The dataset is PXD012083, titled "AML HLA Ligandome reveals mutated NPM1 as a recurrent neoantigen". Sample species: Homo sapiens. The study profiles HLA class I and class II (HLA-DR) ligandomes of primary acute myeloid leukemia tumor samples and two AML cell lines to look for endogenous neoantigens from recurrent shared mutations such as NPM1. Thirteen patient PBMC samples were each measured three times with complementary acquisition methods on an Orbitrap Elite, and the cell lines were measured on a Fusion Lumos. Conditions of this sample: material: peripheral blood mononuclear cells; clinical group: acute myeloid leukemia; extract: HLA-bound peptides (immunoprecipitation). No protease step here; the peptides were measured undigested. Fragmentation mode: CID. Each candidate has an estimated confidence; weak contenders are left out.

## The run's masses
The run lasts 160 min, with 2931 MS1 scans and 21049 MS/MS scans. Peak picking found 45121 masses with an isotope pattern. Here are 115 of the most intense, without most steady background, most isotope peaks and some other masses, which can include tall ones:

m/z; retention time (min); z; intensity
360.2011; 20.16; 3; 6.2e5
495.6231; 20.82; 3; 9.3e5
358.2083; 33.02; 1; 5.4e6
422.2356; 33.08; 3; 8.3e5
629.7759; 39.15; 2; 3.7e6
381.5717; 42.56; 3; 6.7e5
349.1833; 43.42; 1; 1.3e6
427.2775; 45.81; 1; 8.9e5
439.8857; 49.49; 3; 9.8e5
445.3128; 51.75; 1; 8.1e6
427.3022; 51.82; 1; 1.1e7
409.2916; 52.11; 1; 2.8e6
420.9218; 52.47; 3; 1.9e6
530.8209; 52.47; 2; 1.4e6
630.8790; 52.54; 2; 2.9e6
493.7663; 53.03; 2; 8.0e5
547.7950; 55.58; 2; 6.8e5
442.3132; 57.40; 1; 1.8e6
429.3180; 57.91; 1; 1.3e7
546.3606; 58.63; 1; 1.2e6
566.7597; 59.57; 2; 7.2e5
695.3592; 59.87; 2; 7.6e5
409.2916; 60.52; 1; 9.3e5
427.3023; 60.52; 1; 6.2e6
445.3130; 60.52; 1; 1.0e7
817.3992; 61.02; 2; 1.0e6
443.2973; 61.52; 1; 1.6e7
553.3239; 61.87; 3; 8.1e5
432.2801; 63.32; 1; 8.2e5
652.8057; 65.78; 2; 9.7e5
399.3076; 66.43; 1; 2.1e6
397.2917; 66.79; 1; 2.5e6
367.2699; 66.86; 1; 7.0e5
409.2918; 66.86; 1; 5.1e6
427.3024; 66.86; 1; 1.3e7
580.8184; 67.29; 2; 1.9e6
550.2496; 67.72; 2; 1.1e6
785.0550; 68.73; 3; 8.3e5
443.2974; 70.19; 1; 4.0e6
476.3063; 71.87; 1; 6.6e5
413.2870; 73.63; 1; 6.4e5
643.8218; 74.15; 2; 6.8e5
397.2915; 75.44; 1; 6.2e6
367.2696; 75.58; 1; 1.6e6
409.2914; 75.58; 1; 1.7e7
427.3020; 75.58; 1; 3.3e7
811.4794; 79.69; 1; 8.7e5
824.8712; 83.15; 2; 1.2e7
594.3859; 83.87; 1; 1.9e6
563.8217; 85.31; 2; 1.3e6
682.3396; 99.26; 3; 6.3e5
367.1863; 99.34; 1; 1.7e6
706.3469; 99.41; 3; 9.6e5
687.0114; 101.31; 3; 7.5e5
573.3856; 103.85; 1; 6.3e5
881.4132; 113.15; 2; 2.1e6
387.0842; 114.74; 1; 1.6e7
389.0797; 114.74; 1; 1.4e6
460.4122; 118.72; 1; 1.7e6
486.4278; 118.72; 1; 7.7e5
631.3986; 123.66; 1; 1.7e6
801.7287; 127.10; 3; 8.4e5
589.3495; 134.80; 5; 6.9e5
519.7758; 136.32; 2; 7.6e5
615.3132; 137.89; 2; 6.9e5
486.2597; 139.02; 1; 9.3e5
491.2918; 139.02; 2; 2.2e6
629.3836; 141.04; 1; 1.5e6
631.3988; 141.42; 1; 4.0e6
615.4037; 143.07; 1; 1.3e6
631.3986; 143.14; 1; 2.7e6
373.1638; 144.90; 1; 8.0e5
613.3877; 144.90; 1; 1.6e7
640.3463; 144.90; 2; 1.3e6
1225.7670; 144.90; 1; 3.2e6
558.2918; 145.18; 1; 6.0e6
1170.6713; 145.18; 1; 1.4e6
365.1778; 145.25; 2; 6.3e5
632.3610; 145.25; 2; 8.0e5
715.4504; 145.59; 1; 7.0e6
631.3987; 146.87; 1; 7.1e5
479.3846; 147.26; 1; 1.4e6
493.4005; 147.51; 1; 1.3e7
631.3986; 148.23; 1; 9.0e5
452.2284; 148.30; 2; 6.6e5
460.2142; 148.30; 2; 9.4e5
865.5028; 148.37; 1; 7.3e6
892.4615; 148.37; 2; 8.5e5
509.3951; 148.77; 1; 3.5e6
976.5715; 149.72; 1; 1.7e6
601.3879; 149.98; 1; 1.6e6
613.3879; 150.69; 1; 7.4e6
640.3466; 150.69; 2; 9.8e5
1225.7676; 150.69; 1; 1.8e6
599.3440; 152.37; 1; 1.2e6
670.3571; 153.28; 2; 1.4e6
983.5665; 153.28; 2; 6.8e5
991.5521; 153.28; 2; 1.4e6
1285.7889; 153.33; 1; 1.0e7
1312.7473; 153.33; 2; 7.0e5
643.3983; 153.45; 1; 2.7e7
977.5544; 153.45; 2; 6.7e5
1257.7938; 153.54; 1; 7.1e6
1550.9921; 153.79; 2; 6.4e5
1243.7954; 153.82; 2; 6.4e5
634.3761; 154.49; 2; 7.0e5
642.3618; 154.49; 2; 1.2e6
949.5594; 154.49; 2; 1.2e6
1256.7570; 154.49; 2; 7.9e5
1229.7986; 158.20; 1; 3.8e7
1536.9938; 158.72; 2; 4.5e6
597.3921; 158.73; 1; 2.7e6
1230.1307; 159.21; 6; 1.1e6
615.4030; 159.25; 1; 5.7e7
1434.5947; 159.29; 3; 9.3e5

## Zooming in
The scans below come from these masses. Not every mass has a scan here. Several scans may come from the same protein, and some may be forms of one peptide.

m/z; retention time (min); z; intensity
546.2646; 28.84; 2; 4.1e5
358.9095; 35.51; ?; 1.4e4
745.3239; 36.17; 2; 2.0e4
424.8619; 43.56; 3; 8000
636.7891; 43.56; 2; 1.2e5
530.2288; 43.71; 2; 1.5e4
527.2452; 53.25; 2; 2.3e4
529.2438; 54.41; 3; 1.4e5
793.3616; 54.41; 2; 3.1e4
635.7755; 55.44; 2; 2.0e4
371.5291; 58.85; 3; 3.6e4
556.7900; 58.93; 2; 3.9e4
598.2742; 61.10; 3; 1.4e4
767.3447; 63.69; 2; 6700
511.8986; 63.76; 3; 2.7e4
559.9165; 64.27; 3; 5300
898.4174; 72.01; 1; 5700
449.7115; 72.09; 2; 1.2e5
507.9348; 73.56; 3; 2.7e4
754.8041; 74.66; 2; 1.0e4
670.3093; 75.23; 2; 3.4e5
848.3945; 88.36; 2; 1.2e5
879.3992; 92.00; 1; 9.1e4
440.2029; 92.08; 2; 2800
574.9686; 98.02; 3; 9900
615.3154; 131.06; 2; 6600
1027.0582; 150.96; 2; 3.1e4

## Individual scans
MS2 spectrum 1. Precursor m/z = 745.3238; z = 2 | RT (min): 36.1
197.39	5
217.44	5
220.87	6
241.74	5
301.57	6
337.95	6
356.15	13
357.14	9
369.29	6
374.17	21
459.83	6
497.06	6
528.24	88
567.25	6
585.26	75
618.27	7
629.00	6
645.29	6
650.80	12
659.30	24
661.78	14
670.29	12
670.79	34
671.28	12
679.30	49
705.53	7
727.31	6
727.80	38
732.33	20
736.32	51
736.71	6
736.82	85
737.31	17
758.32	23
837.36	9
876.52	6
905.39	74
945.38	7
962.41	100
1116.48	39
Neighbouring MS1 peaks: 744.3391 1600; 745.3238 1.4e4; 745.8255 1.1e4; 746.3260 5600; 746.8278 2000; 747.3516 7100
Leading candidate: GDSRGGGGNFGPGPGSN (fairly confident, 90%)
From: Heterogeneous nuclear ribonucleoproteins A2/B1 (HNRNPA2B1, P22626)
Assignments:
| m/z | ion |
|---|---|
| 356.15 | y4-H2O |
| 357.14 | y4-NH3 |
| 374.17 | y4 |
| 528.24 | y6 |
| 567.25 | y7-H2O |
| 585.26 | y7 |
| 650.80 | y15-NH3++ |
| 659.30 | y15++ |
| 670.29 | b16-H2O++ |
| 670.79 | b16-NH3++ |
| 679.30 | b16++ |
| 732.33 | y8 |
| 736.32 | precursor-H2O++ |
| 736.82 | precursor-NH3++ |
| 758.32 | b9 |
| 905.39 | b10 |
| 945.38 | b11-NH3 |
| 962.41 | b11 |
| 1116.48 | b13 |

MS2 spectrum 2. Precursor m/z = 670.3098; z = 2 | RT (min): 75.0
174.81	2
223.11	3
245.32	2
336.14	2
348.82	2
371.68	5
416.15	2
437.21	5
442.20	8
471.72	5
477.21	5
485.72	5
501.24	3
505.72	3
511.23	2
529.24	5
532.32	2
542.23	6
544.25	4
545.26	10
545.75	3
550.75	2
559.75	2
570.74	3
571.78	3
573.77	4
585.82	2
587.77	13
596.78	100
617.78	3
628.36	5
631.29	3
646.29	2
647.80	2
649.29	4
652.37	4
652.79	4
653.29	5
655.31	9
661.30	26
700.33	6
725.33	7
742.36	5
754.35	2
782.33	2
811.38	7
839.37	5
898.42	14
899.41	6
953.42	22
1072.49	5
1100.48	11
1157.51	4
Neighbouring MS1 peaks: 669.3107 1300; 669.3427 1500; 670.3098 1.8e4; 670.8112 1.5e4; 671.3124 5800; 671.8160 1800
Leading candidate: (pyro)-QSSRSGRGGNFGF (confident, 99%)
From: Heterogeneous nuclear ribonucleoproteins A2/B1 (HNRNPA2B1, P22626)
Assignments:
| m/z | ion |
|---|---|
| 223.11 | y2 |
| 371.68 | b7++ |
| 442.20 | b4 |
| 477.21 | b10-NH3++ |
| 485.72 | b10++ |
| 501.24 | a5 |
| 511.23 | b5-H2O |
| 529.24 | b5 |
| 550.75 | b11-NH3++ |
| 587.77 | b12++ |
| 661.30 | precursor-H2O++ |
| 725.33 | b7-NH3 |
| 742.36 | b7 |
| 754.35 | y7 |
| 811.38 | y8 |
| 839.37 | b9-NH3 |
| 898.42 | y9 |
| 953.42 | b10-NH3 |
| 1100.48 | b11-NH3 |
| 1157.51 | b12-NH3 |

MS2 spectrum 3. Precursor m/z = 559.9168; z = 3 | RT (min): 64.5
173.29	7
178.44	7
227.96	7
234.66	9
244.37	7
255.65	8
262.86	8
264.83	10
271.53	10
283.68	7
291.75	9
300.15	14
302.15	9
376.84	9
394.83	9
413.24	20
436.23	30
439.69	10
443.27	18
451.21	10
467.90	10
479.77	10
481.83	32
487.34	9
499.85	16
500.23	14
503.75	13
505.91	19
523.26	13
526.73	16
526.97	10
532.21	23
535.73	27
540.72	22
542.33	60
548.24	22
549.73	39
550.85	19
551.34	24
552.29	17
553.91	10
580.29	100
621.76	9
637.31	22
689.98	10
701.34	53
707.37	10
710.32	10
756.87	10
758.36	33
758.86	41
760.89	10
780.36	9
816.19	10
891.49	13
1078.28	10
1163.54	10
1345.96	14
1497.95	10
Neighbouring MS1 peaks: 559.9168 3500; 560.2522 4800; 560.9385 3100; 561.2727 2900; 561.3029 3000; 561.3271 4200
Leading candidate: GSNFRGGSDGYGSGRGF (fairly confident, 90%)
From: Heterogeneous nuclear ribonucleoproteins A2/B1 (HNRNPA2B1, P22626)
Assignments:
| m/z | ion |
|---|---|
| 436.23 | y4 |
| 439.69 | b9++ |
| 523.26 | y5 |
| 540.72 | b11-H2O++ |
| 549.73 | b11++ |
| 553.91 | precursor-H2O+++ |
| 580.29 | y6 |
| 621.76 | b13++ |
| 710.32 | y14++ |

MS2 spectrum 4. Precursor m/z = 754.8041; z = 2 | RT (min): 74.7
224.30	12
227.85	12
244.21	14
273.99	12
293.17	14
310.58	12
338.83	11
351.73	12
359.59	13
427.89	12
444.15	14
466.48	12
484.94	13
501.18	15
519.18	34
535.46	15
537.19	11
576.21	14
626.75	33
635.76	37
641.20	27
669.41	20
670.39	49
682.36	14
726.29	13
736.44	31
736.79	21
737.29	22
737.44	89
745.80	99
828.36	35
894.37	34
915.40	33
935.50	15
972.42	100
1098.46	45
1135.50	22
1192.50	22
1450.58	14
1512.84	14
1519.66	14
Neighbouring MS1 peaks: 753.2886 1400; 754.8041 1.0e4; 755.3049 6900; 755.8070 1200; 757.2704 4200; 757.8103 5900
Leading candidate: GGSDGYGSGRGFGDGY (confident, 99%)
From: Heterogeneous nuclear ribonucleoproteins A2/B1 (HNRNPA2B1, P22626)
Assignments:
| m/z | ion |
|---|---|
| 519.18 | b6-H2O |
| 537.19 | b6 |
| 576.21 | b7-H2O |
| 626.75 | b14-H2O++ |
| 635.76 | b14++ |
| 726.29 | y15++ |
| 745.80 | precursor-H2O++ |
| 828.36 | y8 |
| 894.37 | b10 |
| 915.40 | y9 |
| 972.42 | y10 |
| 1098.46 | b12 |
| 1135.50 | y11 |
| 1192.50 | y12 |

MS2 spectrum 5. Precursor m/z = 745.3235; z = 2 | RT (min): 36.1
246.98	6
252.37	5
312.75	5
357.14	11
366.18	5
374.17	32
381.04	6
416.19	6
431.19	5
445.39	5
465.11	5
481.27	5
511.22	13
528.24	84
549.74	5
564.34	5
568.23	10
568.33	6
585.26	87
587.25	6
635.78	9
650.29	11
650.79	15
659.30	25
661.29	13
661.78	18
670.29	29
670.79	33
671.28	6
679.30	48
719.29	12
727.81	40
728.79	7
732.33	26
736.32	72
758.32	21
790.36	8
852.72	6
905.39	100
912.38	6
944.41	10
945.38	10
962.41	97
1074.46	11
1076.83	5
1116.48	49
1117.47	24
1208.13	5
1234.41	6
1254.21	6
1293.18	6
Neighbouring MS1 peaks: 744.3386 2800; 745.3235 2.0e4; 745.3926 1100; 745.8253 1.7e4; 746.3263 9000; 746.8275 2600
The same precursor as scan 1 and at about the same time. The peaks in common include that scan's b11, b13, b16++, y4, y6, y7, y8 and y15++.
Leading candidate: GDSRGGGGNFGPGPGSN (confident, 99%)
From: Heterogeneous nuclear ribonucleoproteins A2/B1 (HNRNPA2B1, P22626)
Assignments:
| m/z | ion |
|---|---|
| 357.14 | y4-NH3 |
| 374.17 | y4 |
| 416.19 | b4 |
| 431.19 | y5 |
| 511.22 | y6-NH3 |
| 528.24 | y6 |
| 549.74 | b13-H2O++ |
| 568.23 | y7-NH3 |
| 585.26 | y7 |
| 635.78 | b15++ |
| 650.29 | y15-H2O++ |
| 650.79 | y15-NH3++ |
| 659.30 | y15++ |
| 670.29 | b16-H2O++ |
| 670.79 | b16-NH3++ |
| 679.30 | b16++ |
| 732.33 | y8 |
| 736.32 | precursor-H2O++ |
| 758.32 | b9 |
| 905.39 | b10 |
| 945.38 | b11-NH3 |
| 962.41 | b11 |
| 1074.46 | y13 |
| 1116.48 | b13 |

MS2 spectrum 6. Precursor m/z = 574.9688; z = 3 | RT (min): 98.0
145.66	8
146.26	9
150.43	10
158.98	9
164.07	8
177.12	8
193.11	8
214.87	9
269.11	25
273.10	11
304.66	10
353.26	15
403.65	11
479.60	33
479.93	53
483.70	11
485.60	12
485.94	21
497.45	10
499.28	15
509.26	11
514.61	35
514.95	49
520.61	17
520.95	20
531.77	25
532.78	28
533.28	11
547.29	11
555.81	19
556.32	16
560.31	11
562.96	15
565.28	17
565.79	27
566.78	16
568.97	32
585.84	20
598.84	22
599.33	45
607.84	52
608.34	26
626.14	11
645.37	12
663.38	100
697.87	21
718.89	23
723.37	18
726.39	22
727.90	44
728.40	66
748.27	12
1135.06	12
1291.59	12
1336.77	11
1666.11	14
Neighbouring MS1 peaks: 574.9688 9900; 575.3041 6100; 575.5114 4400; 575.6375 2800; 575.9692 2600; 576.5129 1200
Leading candidate: RDWLRVVANSKESY (fairly confident, 90%)
From: Large ribosomal subunit protein eL22 (RPL22, P35268)
Assignments:
| m/z | ion |
|---|---|
| 164.07 | y1-H2O |
| 269.11 | y2 |
| 547.29 | b9-NH3++ |
| 555.81 | b9++ |
| 568.97 | precursor-H2O+++ |
| 599.33 | b10++ |
| 663.38 | b11++ |
| 718.89 | b12-H2O++ |
| 726.39 | y12++ |
| 727.90 | b12++ |
| 728.40 | b12++ iso1 |

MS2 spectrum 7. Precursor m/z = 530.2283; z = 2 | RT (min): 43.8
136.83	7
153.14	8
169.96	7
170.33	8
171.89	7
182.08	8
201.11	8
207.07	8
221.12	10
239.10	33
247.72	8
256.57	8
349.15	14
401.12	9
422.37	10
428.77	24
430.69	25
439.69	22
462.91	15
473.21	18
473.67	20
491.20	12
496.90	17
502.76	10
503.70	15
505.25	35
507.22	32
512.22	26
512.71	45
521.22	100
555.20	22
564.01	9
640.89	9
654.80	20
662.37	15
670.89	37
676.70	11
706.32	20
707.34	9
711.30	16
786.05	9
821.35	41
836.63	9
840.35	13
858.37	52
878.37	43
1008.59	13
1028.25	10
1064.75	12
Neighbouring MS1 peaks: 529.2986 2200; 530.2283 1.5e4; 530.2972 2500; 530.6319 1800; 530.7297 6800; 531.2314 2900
Leading candidate: SNFRGGSDGY (confident, 99%)
From: Heterogeneous nuclear ribonucleoproteins A2/B1 (HNRNPA2B1, P22626)
Assignments:
| m/z | ion |
|---|---|
| 182.08 | y1 |
| 239.10 | y2 |
| 349.15 | b3 |
| 430.69 | b9-H2O++ |
| 439.69 | b9++ |
| 505.25 | b4 |
| 521.22 | precursor-H2O++ |
| 555.20 | y6 |
| 706.32 | b7 |
| 711.30 | y7 |
| 821.35 | b8 |
| 840.35 | y8-H2O |
| 858.37 | y8 |
| 878.37 | b9 |

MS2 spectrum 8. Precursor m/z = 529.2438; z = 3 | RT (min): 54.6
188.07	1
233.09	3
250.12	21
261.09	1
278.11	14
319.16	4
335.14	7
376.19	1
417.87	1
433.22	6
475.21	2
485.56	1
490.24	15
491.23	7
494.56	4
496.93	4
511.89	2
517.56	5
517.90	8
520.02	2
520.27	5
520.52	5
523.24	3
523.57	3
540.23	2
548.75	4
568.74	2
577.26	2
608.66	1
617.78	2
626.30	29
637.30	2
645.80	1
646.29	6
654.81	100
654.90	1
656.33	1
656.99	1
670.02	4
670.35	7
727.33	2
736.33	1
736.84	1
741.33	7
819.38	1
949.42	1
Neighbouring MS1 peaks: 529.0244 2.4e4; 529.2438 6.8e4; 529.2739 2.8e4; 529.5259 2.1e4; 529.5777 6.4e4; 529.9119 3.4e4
Leading candidate: NYGPMKSGNFGGSRN (confident, 99%)
From: Heterogeneous nuclear ribonucleoproteins A2/B1 (HNRNPA2B1, P22626)
Assignments:
| m/z | ion |
|---|---|
| 250.12 | a2 |
| 261.09 | b2-NH3 |
| 278.11 | b2 |
| 319.16 | y6++ |
| 335.14 | b3 |
| 417.87 | y12+++ |
| 433.22 | y4 |
| 475.21 | b9++ |
| 490.24 | y5 |
| 491.23 | y14+++ |
| 523.24 | precursor-H2O+++ |
| 523.57 | precursor-NH3+++ |
| 540.23 | b10-NH3++ |
| 548.75 | b10++ |
| 568.74 | b11-NH3++ |
| 577.26 | b11++ |
| 617.78 | y12-NH3++ |
| 626.30 | y12++ |
| 637.30 | y6 |
| 645.80 | y13-H2O++ |
| 646.29 | y13-NH3++ |
| 654.81 | y13++ |
| 727.33 | b14++ |
| 736.33 | y14++ |
| 736.84 | y14++ iso1 |
| 949.42 | b9 |

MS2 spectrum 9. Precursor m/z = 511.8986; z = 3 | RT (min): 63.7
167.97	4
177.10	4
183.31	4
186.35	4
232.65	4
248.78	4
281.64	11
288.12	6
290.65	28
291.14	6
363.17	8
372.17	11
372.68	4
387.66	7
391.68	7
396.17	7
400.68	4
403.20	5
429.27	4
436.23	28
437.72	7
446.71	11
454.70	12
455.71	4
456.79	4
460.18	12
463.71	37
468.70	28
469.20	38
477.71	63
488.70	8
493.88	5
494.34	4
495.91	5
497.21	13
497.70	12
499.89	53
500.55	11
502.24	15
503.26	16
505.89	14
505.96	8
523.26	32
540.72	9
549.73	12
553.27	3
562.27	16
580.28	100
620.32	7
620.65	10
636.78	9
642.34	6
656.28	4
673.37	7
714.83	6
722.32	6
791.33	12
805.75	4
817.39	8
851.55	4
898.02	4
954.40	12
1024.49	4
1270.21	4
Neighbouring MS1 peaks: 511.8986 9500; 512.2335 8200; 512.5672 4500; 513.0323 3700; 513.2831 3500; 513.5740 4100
Against scan 3, this peptide measures about 144.05 Da lighter. Shared peaks include that scan's y4, y5 and y6. Shifted by that mass, divided by the ion's charge: scan 3's b11++ to 477.71 (b9++ here), b13++ to 549.73 (b11++ here).
Leading candidate: NFRGGSDGYGSGRGF (fairly confident, 90%)
From: Heterogeneous nuclear ribonucleoproteins A2/B1 (HNRNPA2B1, P22626)
Assignments:
| m/z | ion |
|---|---|
| 281.64 | y6-H2O++ |
| 290.65 | y6++ |
| 363.17 | y7-H2O++ |
| 372.17 | y7++ |
| 387.66 | b8-NH3++ |
| 391.68 | y8-H2O++ |
| 396.17 | b8++ |
| 436.23 | y4 |
| 468.70 | b9-H2O++ |
| 469.20 | b9-NH3++ |
| 477.71 | b9++ |
| 497.21 | b10-H2O++ |
| 497.70 | b10-NH3++ |
| 505.89 | precursor-H2O+++ |
| 523.26 | y5 |
| 540.72 | b11-H2O++ |
| 549.73 | b11++ |
| 562.27 | y6-H2O |
| 580.28 | y6 |
| 636.78 | y13++ |
| 791.33 | b8 |
| 954.40 | b9 |

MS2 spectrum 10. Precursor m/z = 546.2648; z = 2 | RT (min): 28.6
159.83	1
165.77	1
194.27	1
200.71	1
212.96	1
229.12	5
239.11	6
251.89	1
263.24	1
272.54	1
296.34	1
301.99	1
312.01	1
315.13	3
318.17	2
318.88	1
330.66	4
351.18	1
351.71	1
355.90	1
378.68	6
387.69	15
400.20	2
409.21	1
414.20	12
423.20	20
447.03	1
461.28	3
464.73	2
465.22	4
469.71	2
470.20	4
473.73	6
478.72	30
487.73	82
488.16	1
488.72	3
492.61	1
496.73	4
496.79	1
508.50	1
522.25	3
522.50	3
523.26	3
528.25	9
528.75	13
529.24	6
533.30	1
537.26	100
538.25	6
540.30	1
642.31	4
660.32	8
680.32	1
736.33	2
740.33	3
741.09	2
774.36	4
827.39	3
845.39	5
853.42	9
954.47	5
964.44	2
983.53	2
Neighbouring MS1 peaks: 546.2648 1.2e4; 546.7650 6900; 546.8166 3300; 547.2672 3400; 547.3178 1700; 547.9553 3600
Leading candidate: HTINGHNAEV (confident, 99%)
From: Heterogeneous nuclear ribonucleoproteins A2/B1 (HNRNPA2B1, P22626)
Assignments:
| m/z | ion |
|---|---|
| 229.12 | y2-H2O |
| 239.11 | b2 |
| 315.13 | int NAE |
| 318.17 | y3 |
| 330.66 | b6++ |
| 378.68 | b7-H2O++ |
| 387.69 | b7++ |
| 414.20 | y4-H2O |
| 423.20 | b8++ |
| 478.72 | b9-H2O++ |
| 487.73 | b9++ |
| 523.26 | b5 |
| 537.26 | precursor-H2O++ |
| 642.31 | b6-H2O |
| 660.32 | b6 |
| 740.33 | y7 |
| 774.36 | b7 |
| 827.39 | b8-H2O |
| 845.39 | b8 |
| 853.42 | y8 |
| 954.47 | y9 |

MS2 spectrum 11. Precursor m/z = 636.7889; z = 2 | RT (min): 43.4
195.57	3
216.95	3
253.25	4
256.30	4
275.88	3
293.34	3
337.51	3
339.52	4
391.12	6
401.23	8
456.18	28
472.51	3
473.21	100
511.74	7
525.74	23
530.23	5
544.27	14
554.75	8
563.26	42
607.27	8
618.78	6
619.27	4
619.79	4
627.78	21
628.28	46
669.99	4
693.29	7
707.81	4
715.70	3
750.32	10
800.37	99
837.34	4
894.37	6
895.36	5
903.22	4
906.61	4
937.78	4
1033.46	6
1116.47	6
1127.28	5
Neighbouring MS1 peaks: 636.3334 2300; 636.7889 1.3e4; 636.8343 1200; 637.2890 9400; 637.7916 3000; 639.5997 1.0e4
Leading candidate: RGGSDGYGSGRGF (confident, 99%)
From: Heterogeneous nuclear ribonucleoproteins A2/B1 (HNRNPA2B1, P22626)
Assignments:
| m/z | ion |
|---|---|
| 456.18 | b5-NH3 |
| 473.21 | b5 |
| 525.74 | b11++ |
| 530.23 | b6 |
| 563.26 | y6-NH3 |
| 627.78 | precursor-H2O++ |
| 628.28 | precursor-NH3++ |
| 693.29 | b7 |
| 750.32 | b8 |
| 800.37 | y8 |
| 837.34 | b9 |
| 894.37 | b10 |
| 1033.46 | b11-NH3 |
| 1116.47 | y12 |

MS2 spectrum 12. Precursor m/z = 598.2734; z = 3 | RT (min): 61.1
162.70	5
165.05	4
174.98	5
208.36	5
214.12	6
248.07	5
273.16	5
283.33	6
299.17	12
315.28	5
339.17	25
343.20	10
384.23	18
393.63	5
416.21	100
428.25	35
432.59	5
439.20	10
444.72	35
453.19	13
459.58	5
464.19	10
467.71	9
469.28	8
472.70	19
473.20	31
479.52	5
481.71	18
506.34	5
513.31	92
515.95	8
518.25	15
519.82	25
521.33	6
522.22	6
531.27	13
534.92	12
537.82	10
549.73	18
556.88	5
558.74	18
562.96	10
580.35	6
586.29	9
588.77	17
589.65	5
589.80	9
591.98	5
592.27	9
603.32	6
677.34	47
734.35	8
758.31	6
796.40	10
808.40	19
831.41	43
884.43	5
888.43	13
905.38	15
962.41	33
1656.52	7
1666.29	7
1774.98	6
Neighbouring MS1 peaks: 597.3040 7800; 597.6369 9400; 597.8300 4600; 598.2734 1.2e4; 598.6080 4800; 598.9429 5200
Relative to scan 1, this peptide measures about 303.17 Da heavier. The peaks in common include scan 1's b9, b10 and b11. Shifted by that mass: that scan's y4 to 677.34 (y6 here), y6 to 831.41 (y8 here), y7 to 888.43 (y9 here).
Leading candidate: GDSRGGGGNFGPGPGSNFR (fairly confident, 90%)
From: Heterogeneous nuclear ribonucleoproteins A2/B1 (HNRNPA2B1, P22626)
Assignments:
| m/z | ion |
|---|---|
| 339.17 | y6++ |
| 416.21 | y8++ |
| 444.72 | y9++ |
| 453.19 | b10++ |
| 472.70 | b11-H2O++ |
| 473.20 | b11-NH3++ |
| 481.71 | b11++ |
| 518.25 | y10++ |
| 549.73 | b13-H2O++ |
| 558.74 | b13++ |
| 592.27 | precursor-H2O+++ |
| 677.34 | y6 |
| 734.35 | y7 |
| 758.31 | b9 |
| 831.41 | y8 |
| 888.43 | y9 |
| 905.38 | b10 |
| 962.41 | b11 |

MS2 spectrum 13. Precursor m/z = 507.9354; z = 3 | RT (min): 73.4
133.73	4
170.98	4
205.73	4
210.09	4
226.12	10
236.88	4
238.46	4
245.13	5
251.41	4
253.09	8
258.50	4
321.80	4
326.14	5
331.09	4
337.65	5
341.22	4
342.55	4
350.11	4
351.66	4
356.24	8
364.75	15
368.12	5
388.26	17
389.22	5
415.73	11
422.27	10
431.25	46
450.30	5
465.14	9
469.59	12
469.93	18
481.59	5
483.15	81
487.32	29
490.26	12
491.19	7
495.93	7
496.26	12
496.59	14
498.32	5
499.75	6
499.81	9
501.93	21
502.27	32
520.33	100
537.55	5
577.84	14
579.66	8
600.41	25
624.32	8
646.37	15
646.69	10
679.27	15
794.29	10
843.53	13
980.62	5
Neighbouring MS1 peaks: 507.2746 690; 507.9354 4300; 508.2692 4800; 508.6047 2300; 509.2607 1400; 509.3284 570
Leading candidate: DDHDPVDKIVLQK (confident, 99%)
From: Heterogeneous nuclear ribonucleoproteins A2/B1 (HNRNPA2B1, P22626)
Assignments:
| m/z | ion |
|---|---|
| 253.09 | int DH |
| 341.22 | int VLQ |
| 350.11 | b3-H2O |
| 356.24 | y6-NH3++ |
| 364.75 | y6++ |
| 368.12 | b3 |
| 388.26 | y3 |
| 422.27 | y7++ |
| 431.25 | y11+++ |
| 465.14 | b4-H2O |
| 469.59 | y12+++ |
| 469.93 | y12+++ iso1 |
| 483.15 | b4 |
| 487.32 | y4 |
| 501.93 | precursor-H2O+++ |
| 502.27 | precursor-NH3+++ |
| 520.33 | y9++ |
| 577.84 | y10++ |
| 600.41 | y5 |
| 624.32 | b11++ |
| 646.37 | y11++ |
| 679.27 | b6 |
| 794.29 | b7 |
| 843.53 | y7 |

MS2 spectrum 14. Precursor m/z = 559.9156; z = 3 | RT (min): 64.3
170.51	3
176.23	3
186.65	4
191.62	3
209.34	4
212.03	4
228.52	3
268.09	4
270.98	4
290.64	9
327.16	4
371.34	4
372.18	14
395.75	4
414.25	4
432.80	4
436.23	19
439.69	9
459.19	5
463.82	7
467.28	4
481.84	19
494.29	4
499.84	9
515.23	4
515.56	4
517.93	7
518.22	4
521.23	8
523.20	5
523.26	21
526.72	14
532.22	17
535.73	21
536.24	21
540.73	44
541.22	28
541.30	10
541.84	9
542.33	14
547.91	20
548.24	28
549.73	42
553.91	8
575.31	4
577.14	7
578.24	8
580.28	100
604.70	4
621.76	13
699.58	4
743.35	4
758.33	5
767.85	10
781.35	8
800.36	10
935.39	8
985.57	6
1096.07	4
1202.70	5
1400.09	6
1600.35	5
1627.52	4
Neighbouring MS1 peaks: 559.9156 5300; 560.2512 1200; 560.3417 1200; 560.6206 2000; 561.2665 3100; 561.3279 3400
Same precursor as scan 3 and at about the same time. Recurring here: scan 3's b9++, b11++, b13++, y4, y5 and y6.
Leading candidate: GSNFRGGSDGYGSGRGF (fairly confident, 90%)
From: Heterogeneous nuclear ribonucleoproteins A2/B1 (HNRNPA2B1, P22626)
Assignments:
| m/z | ion |
|---|---|
| 290.64 | y6++ |
| 372.18 | y7++ |
| 436.23 | y4 |
| 439.69 | b9++ |
| 459.19 | b10-H2O++ |
| 523.26 | y5 |
| 540.73 | b11-H2O++ |
| 541.22 | b11-NH3++ |
| 549.73 | b11++ |
| 553.91 | precursor-H2O+++ |
| 578.24 | b12++ |
| 580.28 | y6 |
| 621.76 | b13++ |
| 743.35 | y7 |
| 758.33 | y15-H2O++ |
| 800.36 | y8 |
| 935.39 | b10 |

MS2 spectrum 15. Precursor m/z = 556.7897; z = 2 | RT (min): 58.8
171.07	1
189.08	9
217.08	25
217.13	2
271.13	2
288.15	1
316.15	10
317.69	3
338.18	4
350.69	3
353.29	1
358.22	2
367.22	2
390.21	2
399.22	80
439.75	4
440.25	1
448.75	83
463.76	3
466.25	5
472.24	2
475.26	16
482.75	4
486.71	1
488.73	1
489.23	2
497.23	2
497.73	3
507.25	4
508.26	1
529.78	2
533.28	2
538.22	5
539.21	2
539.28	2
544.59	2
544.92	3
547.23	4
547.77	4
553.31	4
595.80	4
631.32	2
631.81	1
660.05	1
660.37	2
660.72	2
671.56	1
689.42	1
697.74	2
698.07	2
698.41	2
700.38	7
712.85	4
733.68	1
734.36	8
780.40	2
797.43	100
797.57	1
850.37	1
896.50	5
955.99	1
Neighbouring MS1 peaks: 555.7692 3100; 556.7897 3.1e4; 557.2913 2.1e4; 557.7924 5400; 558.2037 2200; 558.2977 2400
Leading candidate: SEVPFSKRY (confident, 99%)
From: Large ribosomal subunit protein eL22 (RPL22, P35268)
Assignments:
| m/z | ion |
|---|---|
| 217.08 | b2 |
| 288.15 | a3 |
| 316.15 | b3 |
| 338.18 | y2 |
| 350.69 | y5++ |
| 390.21 | y6-H2O++ |
| 399.22 | y6++ |
| 439.75 | y7-H2O++ |
| 448.75 | y7++ |
| 466.25 | b8++ |
| 553.31 | y4 |
| 700.38 | y5 |
| 780.40 | y6-NH3 |
| 797.43 | y6 |
| 896.50 | y7 |

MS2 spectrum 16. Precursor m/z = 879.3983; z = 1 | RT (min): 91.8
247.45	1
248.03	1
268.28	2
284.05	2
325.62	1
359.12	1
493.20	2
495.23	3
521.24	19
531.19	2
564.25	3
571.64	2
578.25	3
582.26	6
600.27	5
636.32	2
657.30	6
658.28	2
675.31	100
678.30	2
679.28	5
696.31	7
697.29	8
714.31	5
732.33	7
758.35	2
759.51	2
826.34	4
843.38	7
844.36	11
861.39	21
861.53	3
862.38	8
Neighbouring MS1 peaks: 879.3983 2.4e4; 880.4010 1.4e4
Leading candidate: FGPGPGSNF (confident, 99%)
From: Heterogeneous nuclear ribonucleoproteins A2/B1 (HNRNPA2B1, P22626)
Assignments:
| m/z | ion |
|---|---|
| 495.23 | b6-H2O |
| 521.24 | y5 |
| 578.25 | y6 |
| 582.26 | b7-H2O |
| 600.27 | b7 |
| 657.30 | y7-H2O |
| 658.28 | y7-NH3 |
| 675.31 | y7 |
| 696.31 | b8-H2O |
| 697.29 | b8-NH3 |
| 714.31 | b8 |
| 732.33 | y8 |
| 861.39 | precursor-H2O |
| 862.38 | precursor-NH3 |

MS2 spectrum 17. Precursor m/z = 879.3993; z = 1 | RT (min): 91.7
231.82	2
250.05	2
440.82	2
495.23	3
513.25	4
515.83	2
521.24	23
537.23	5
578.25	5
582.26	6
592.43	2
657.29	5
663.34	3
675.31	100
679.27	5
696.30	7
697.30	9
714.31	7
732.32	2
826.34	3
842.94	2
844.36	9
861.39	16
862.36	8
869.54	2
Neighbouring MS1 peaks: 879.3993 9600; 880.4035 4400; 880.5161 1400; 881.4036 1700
The same precursor as scan 16 and at about the same time. Recurring here: scan 16's b8, y5, y6, y7 and y8.
Leading candidate: FGPGPGSNF (confident, 99%)
From: Heterogeneous nuclear ribonucleoproteins A2/B1 (HNRNPA2B1, P22626)
Assignments:
| m/z | ion |
|---|---|
| 495.23 | b6-H2O |
| 513.25 | b6 |
| 521.24 | y5 |
| 578.25 | y6 |
| 582.26 | b7-H2O |
| 657.29 | y7-H2O |
| 675.31 | y7 |
| 696.30 | b8-H2O |
| 697.30 | b8-NH3 |
| 714.31 | b8 |
| 732.32 | y8 |
| 861.39 | precursor-H2O |
| 862.36 | precursor-NH3 |

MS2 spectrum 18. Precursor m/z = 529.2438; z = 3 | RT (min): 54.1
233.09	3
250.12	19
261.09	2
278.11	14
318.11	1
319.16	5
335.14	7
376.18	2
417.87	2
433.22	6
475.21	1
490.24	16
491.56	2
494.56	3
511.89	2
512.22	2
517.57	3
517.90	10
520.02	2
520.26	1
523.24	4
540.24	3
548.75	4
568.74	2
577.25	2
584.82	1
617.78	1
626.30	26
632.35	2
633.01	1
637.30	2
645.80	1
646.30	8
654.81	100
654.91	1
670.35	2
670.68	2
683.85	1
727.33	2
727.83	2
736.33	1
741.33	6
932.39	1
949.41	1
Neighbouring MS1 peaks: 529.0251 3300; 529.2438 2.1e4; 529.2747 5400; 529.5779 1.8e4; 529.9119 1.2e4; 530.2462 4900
The same precursor as scan 8. Recurring here: scan 8's y4, y5, y6, y6++, y12++, y12+++, y13++ and y14++.
Leading candidate: NYGPMKSGNFGGSRN (confident, 99%)
From: Heterogeneous nuclear ribonucleoproteins A2/B1 (HNRNPA2B1, P22626)
Assignments:
| m/z | ion |
|---|---|
| 250.12 | a2 |
| 261.09 | b2-NH3 |
| 278.11 | b2 |
| 318.11 | b3-NH3 |
| 319.16 | y6++ |
| 335.14 | b3 |
| 376.18 | y7++ |
| 417.87 | y12+++ |
| 433.22 | y4 |
| 475.21 | b9++ |
| 490.24 | y5 |
| 523.24 | precursor-H2O+++ |
| 540.24 | b10-NH3++ |
| 548.75 | b10++ |
| 568.74 | b11-NH3++ |
| 577.25 | b11++ |
| 617.78 | y12-NH3++ |
| 626.30 | y12++ |
| 637.30 | y6 |
| 645.80 | y13-H2O++ |
| 646.30 | y13-NH3++ |
| 654.81 | y13++ |
| 727.33 | b14++ |
| 727.83 | y14-NH3++ |
| 736.33 | y14++ |
| 932.39 | b9-NH3 |
| 949.41 | b9 |

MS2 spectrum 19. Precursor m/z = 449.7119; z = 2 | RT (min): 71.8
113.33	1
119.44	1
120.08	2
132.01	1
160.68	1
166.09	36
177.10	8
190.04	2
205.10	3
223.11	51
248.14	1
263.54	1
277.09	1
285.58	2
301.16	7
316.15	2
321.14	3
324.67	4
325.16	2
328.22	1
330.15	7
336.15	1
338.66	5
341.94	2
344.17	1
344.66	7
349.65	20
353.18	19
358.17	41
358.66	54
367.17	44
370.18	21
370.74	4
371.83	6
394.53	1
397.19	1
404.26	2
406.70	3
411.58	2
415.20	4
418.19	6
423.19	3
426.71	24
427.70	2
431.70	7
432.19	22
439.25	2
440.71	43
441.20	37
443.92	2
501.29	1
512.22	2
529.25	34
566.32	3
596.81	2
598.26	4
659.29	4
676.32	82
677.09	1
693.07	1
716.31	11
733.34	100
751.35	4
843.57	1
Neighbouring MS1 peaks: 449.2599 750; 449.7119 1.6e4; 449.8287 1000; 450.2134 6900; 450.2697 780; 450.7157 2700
Against scan 2, the neutral mass is about 441.20 Da lighter. Recurring here: scan 2's y2. Shifted by that mass, divided by the ion's charge: that scan's b7 to 301.16 (b3 here), b12++ to 367.17 (b8++ here), y8 to 370.18 (y3 here).
Leading candidate: SGRGGNFGF (confident, 99%)
From: Heterogeneous nuclear ribonucleoproteins A2/B1 (HNRNPA2B1, P22626)
Assignments:
| m/z | ion |
|---|---|
| 120.08 | imm F |
| 166.09 | y1 |
| 205.10 | y2-H2O |
| 223.11 | y2 |
| 301.16 | b3 |
| 330.15 | b7-NH3++ |
| 338.66 | b7++ |
| 358.17 | b8-H2O++ |
| 358.66 | b8-NH3++ |
| 367.17 | b8++ |
| 370.18 | y3 |
| 397.19 | b5-H2O |
| 415.20 | b5 |
| 440.71 | precursor-H2O++ |
| 441.20 | precursor-NH3++ |
| 512.22 | b6-NH3 |
| 529.25 | b6 |
| 598.26 | y6 |
| 659.29 | b7-NH3 |
| 676.32 | b7 |
| 716.31 | b8-NH3 |
| 733.34 | b8 |

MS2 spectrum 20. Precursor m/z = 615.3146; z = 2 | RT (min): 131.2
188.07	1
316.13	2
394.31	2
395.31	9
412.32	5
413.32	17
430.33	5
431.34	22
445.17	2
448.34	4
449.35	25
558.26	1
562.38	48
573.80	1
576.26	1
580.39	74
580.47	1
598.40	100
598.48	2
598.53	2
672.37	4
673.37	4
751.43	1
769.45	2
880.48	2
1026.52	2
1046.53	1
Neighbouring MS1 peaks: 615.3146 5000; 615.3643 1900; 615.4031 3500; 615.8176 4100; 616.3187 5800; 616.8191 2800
Leading candidate: SPMEIPKELW (fairly confident, 90%)
From: Type II inositol 1,4,5-trisphosphate 5-phosphatase (INPP5B, P32019)
Assignments:
| m/z | ion |
|---|---|
| 316.13 | b3 |
| 445.17 | b4 |
| 558.26 | b5 |
| 672.37 | y5 |

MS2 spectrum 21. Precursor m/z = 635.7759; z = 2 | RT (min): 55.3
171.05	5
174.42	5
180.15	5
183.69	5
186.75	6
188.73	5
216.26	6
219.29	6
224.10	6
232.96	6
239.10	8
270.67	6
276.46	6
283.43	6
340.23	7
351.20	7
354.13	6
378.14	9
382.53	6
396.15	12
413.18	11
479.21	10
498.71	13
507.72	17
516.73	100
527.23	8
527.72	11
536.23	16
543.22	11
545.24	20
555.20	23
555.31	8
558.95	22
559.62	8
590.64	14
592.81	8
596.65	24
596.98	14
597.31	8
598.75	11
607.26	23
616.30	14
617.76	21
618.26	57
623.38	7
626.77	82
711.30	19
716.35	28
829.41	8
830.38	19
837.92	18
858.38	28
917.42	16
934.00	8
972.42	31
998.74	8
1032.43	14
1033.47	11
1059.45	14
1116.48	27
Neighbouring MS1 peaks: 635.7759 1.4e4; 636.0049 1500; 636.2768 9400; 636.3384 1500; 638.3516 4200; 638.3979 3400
Relative to scan 7, the neutral mass is about 211.10 Da heavier. The peaks in common include scan 7's y2, y6, y7 and y8. Shifted by that mass, divided by the ion's charge: scan 7's b4 to 716.35 (b7 here), b7 to 917.42 (b10 here), b8 to 1032.43 (b11 here), b9++ to 545.24 (b12++ here).
Leading candidate: GPGSNFRGGSDGY (confident, 99%)
From: Heterogeneous nuclear ribonucleoproteins A2/B1 (HNRNPA2B1, P22626)
Assignments:
| m/z | ion |
|---|---|
| 239.10 | y2 |
| 354.13 | y3 |
| 396.15 | b5-NH3 |
| 413.18 | b5 |
| 507.72 | b11-H2O++ |
| 516.73 | b11++ |
| 536.23 | b12-H2O++ |
| 543.22 | b6-NH3 |
| 545.24 | b12++ |
| 555.20 | y6 |
| 598.75 | y12-NH3++ |
| 607.26 | y12++ |
| 626.77 | precursor-H2O++ |
| 711.30 | y7 |
| 716.35 | b7 |
| 830.38 | b9 |
| 858.38 | y8 |
| 917.42 | b10 |
| 972.42 | y9 |
| 1032.43 | b11 |
| 1059.45 | y10 |
| 1116.48 | y11 |

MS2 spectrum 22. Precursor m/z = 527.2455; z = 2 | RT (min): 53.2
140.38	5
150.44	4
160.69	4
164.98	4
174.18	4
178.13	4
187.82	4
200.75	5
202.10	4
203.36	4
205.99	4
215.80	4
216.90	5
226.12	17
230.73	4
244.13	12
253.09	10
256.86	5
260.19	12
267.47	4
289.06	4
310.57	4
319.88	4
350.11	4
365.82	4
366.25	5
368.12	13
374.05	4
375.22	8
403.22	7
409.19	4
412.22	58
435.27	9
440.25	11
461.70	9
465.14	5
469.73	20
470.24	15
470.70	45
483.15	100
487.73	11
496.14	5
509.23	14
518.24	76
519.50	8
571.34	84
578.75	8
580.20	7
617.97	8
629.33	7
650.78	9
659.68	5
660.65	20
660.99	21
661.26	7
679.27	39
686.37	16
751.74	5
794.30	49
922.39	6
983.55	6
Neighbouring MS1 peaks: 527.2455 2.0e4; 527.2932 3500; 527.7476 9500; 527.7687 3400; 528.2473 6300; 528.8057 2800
Compared with scan 13, this peptide measures about 468.31 Da lighter. Shared peaks include that scan's b3, b4, b6 and b7. Moved by the same mass, divided by the ion's charge: scan 13's y7 to 375.22 (y3 here), y11++ to 412.22 (y7++ here).
Leading candidate: DDHDPVDKI (confident, 99%)
From: Heterogeneous nuclear ribonucleoproteins A2/B1 (HNRNPA2B1, P22626)
Assignments:
| m/z | ion |
|---|---|
| 244.13 | int DK |
| 253.09 | int DH |
| 260.19 | y2 |
| 350.11 | b3-H2O |
| 368.12 | b3 |
| 375.22 | y3 |
| 403.22 | y7-H2O++ |
| 412.22 | y7++ |
| 440.25 | int PVDK |
| 461.70 | b8++ |
| 465.14 | b4-H2O |
| 469.73 | y8++ |
| 483.15 | b4 |
| 518.24 | precursor-H2O++ |
| 571.34 | y5 |
| 580.20 | b5 |
| 661.26 | b6-H2O |
| 679.27 | b6 |
| 686.37 | y6 |
| 794.30 | b7 |
| 922.39 | b8 |

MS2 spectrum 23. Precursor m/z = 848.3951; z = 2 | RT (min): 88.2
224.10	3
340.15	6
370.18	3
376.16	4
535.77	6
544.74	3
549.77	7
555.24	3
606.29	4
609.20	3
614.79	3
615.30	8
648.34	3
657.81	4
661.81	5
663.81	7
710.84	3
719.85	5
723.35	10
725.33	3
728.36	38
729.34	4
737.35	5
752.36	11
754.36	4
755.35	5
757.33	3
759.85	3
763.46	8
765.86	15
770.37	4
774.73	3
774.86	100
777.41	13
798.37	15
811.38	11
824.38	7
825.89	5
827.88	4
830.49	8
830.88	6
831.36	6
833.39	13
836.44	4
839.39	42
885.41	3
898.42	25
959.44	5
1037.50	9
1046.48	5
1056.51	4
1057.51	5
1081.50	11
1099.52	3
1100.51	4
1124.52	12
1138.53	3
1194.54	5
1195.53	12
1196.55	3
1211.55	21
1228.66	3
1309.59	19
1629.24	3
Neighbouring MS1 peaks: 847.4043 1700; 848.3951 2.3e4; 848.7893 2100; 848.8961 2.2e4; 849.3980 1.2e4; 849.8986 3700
Relative to scan 2, the neutral mass is about 356.17 Da heavier. The peaks in common include that scan's y7, y8 and y9. Shifted by that mass, divided by the ion's charge: that scan's b4 to 798.37 (b7 here), b5 to 885.41 (b8 here), b7++ to 549.77 (b10++ here), b10++ to 663.81 (b13++ here), b12++ to 765.86 (b15++ here).
Leading candidate: (pyro)-QEVQSSRSGRGGNFGF (confident, 99%)
From: Heterogeneous nuclear ribonucleoproteins A2/B1 (HNRNPA2B1, P22626)
Assignments:
| m/z | ion |
|---|---|
| 340.15 | b3 |
| 370.18 | y3 |
| 376.16 | int GGNF |
| 549.77 | b10++ |
| 555.24 | b5 |
| 606.29 | y12-NH3++ |
| 614.79 | y12++ |
| 663.81 | b13++ |
| 719.85 | y14-NH3++ |
| 728.36 | y14++ |
| 737.35 | b14++ |
| 754.36 | y7 |
| 757.33 | b15-NH3++ |
| 765.86 | b15++ |
| 798.37 | b7 |
| 811.38 | y8 |
| 839.39 | precursor-H2O++ |
| 885.41 | b8 |
| 898.42 | y9 |
| 1037.50 | y10-NH3 |
| 1081.50 | b10-NH3 |
| 1124.52 | y11-NH3 |
| 1138.53 | b11-NH3 |
| 1194.54 | b12-H2O |
| 1195.53 | b12-NH3 |
| 1211.55 | y12-NH3 |
| 1309.59 | b13-NH3 |

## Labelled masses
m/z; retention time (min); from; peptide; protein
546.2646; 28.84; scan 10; HTINGHNAEV; HNRNPA2B1
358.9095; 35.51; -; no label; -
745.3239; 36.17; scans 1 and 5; GDSRGGGGNFGPGPGSN; HNRNPA2B1
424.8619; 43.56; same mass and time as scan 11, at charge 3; RGGSDGYGSGRGF; HNRNPA2B1
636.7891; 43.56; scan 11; RGGSDGYGSGRGF; HNRNPA2B1
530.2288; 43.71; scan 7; SNFRGGSDGY; HNRNPA2B1
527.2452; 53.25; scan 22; DDHDPVDKI; HNRNPA2B1
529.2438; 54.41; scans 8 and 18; NYGPMKSGNFGGSRN; HNRNPA2B1
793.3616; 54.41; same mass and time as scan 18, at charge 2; NYGPMKSGNFGGSRN; HNRNPA2B1
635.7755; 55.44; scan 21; GPGSNFRGGSDGY; HNRNPA2B1
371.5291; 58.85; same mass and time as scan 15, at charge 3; SEVPFSKRY; RPL22
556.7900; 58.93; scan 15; SEVPFSKRY; RPL22
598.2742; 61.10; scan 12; GDSRGGGGNFGPGPGSNFR; HNRNPA2B1
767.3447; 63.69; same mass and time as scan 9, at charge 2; NFRGGSDGYGSGRGF; HNRNPA2B1
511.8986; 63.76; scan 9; NFRGGSDGYGSGRGF; HNRNPA2B1
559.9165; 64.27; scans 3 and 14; GSNFRGGSDGYGSGRGF; HNRNPA2B1
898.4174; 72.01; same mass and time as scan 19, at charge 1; SGRGGNFGF; HNRNPA2B1
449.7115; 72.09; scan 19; SGRGGNFGF; HNRNPA2B1
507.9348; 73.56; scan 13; DDHDPVDKIVLQK; HNRNPA2B1
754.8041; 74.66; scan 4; GGSDGYGSGRGFGDGY; HNRNPA2B1
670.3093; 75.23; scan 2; (pyro)-QSSRSGRGGNFGF; HNRNPA2B1
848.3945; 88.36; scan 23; (pyro)-QEVQSSRSGRGGNFGF; HNRNPA2B1
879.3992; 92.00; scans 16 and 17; FGPGPGSNF; HNRNPA2B1
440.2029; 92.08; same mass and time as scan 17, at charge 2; FGPGPGSNF; HNRNPA2B1
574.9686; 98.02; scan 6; RDWLRVVANSKESY; RPL22
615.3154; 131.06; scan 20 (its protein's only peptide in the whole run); SPMEIPKELW; INPP5B (rests on one peptide)
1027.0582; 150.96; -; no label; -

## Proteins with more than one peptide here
- Scans 1, 2, 3, 4, 5, 7, 8, 9, 10, 11, 12, 13, 14, 16, 17, 18, 19, 21, 22 and 23: 16 peptides of Heterogeneous nuclear ribonucleoproteins A2/B1 (HNRNPA2B1, P22626). These scans cover residues 161-173, 175-184, 194-244 and 312-326 of its 353 residues.
- Scans 6 and 15: 2 peptides of Large ribosomal subunit protein eL22 (RPL22, P35268). These scans cover residues 74-82 and 97-110 of its 128 residues.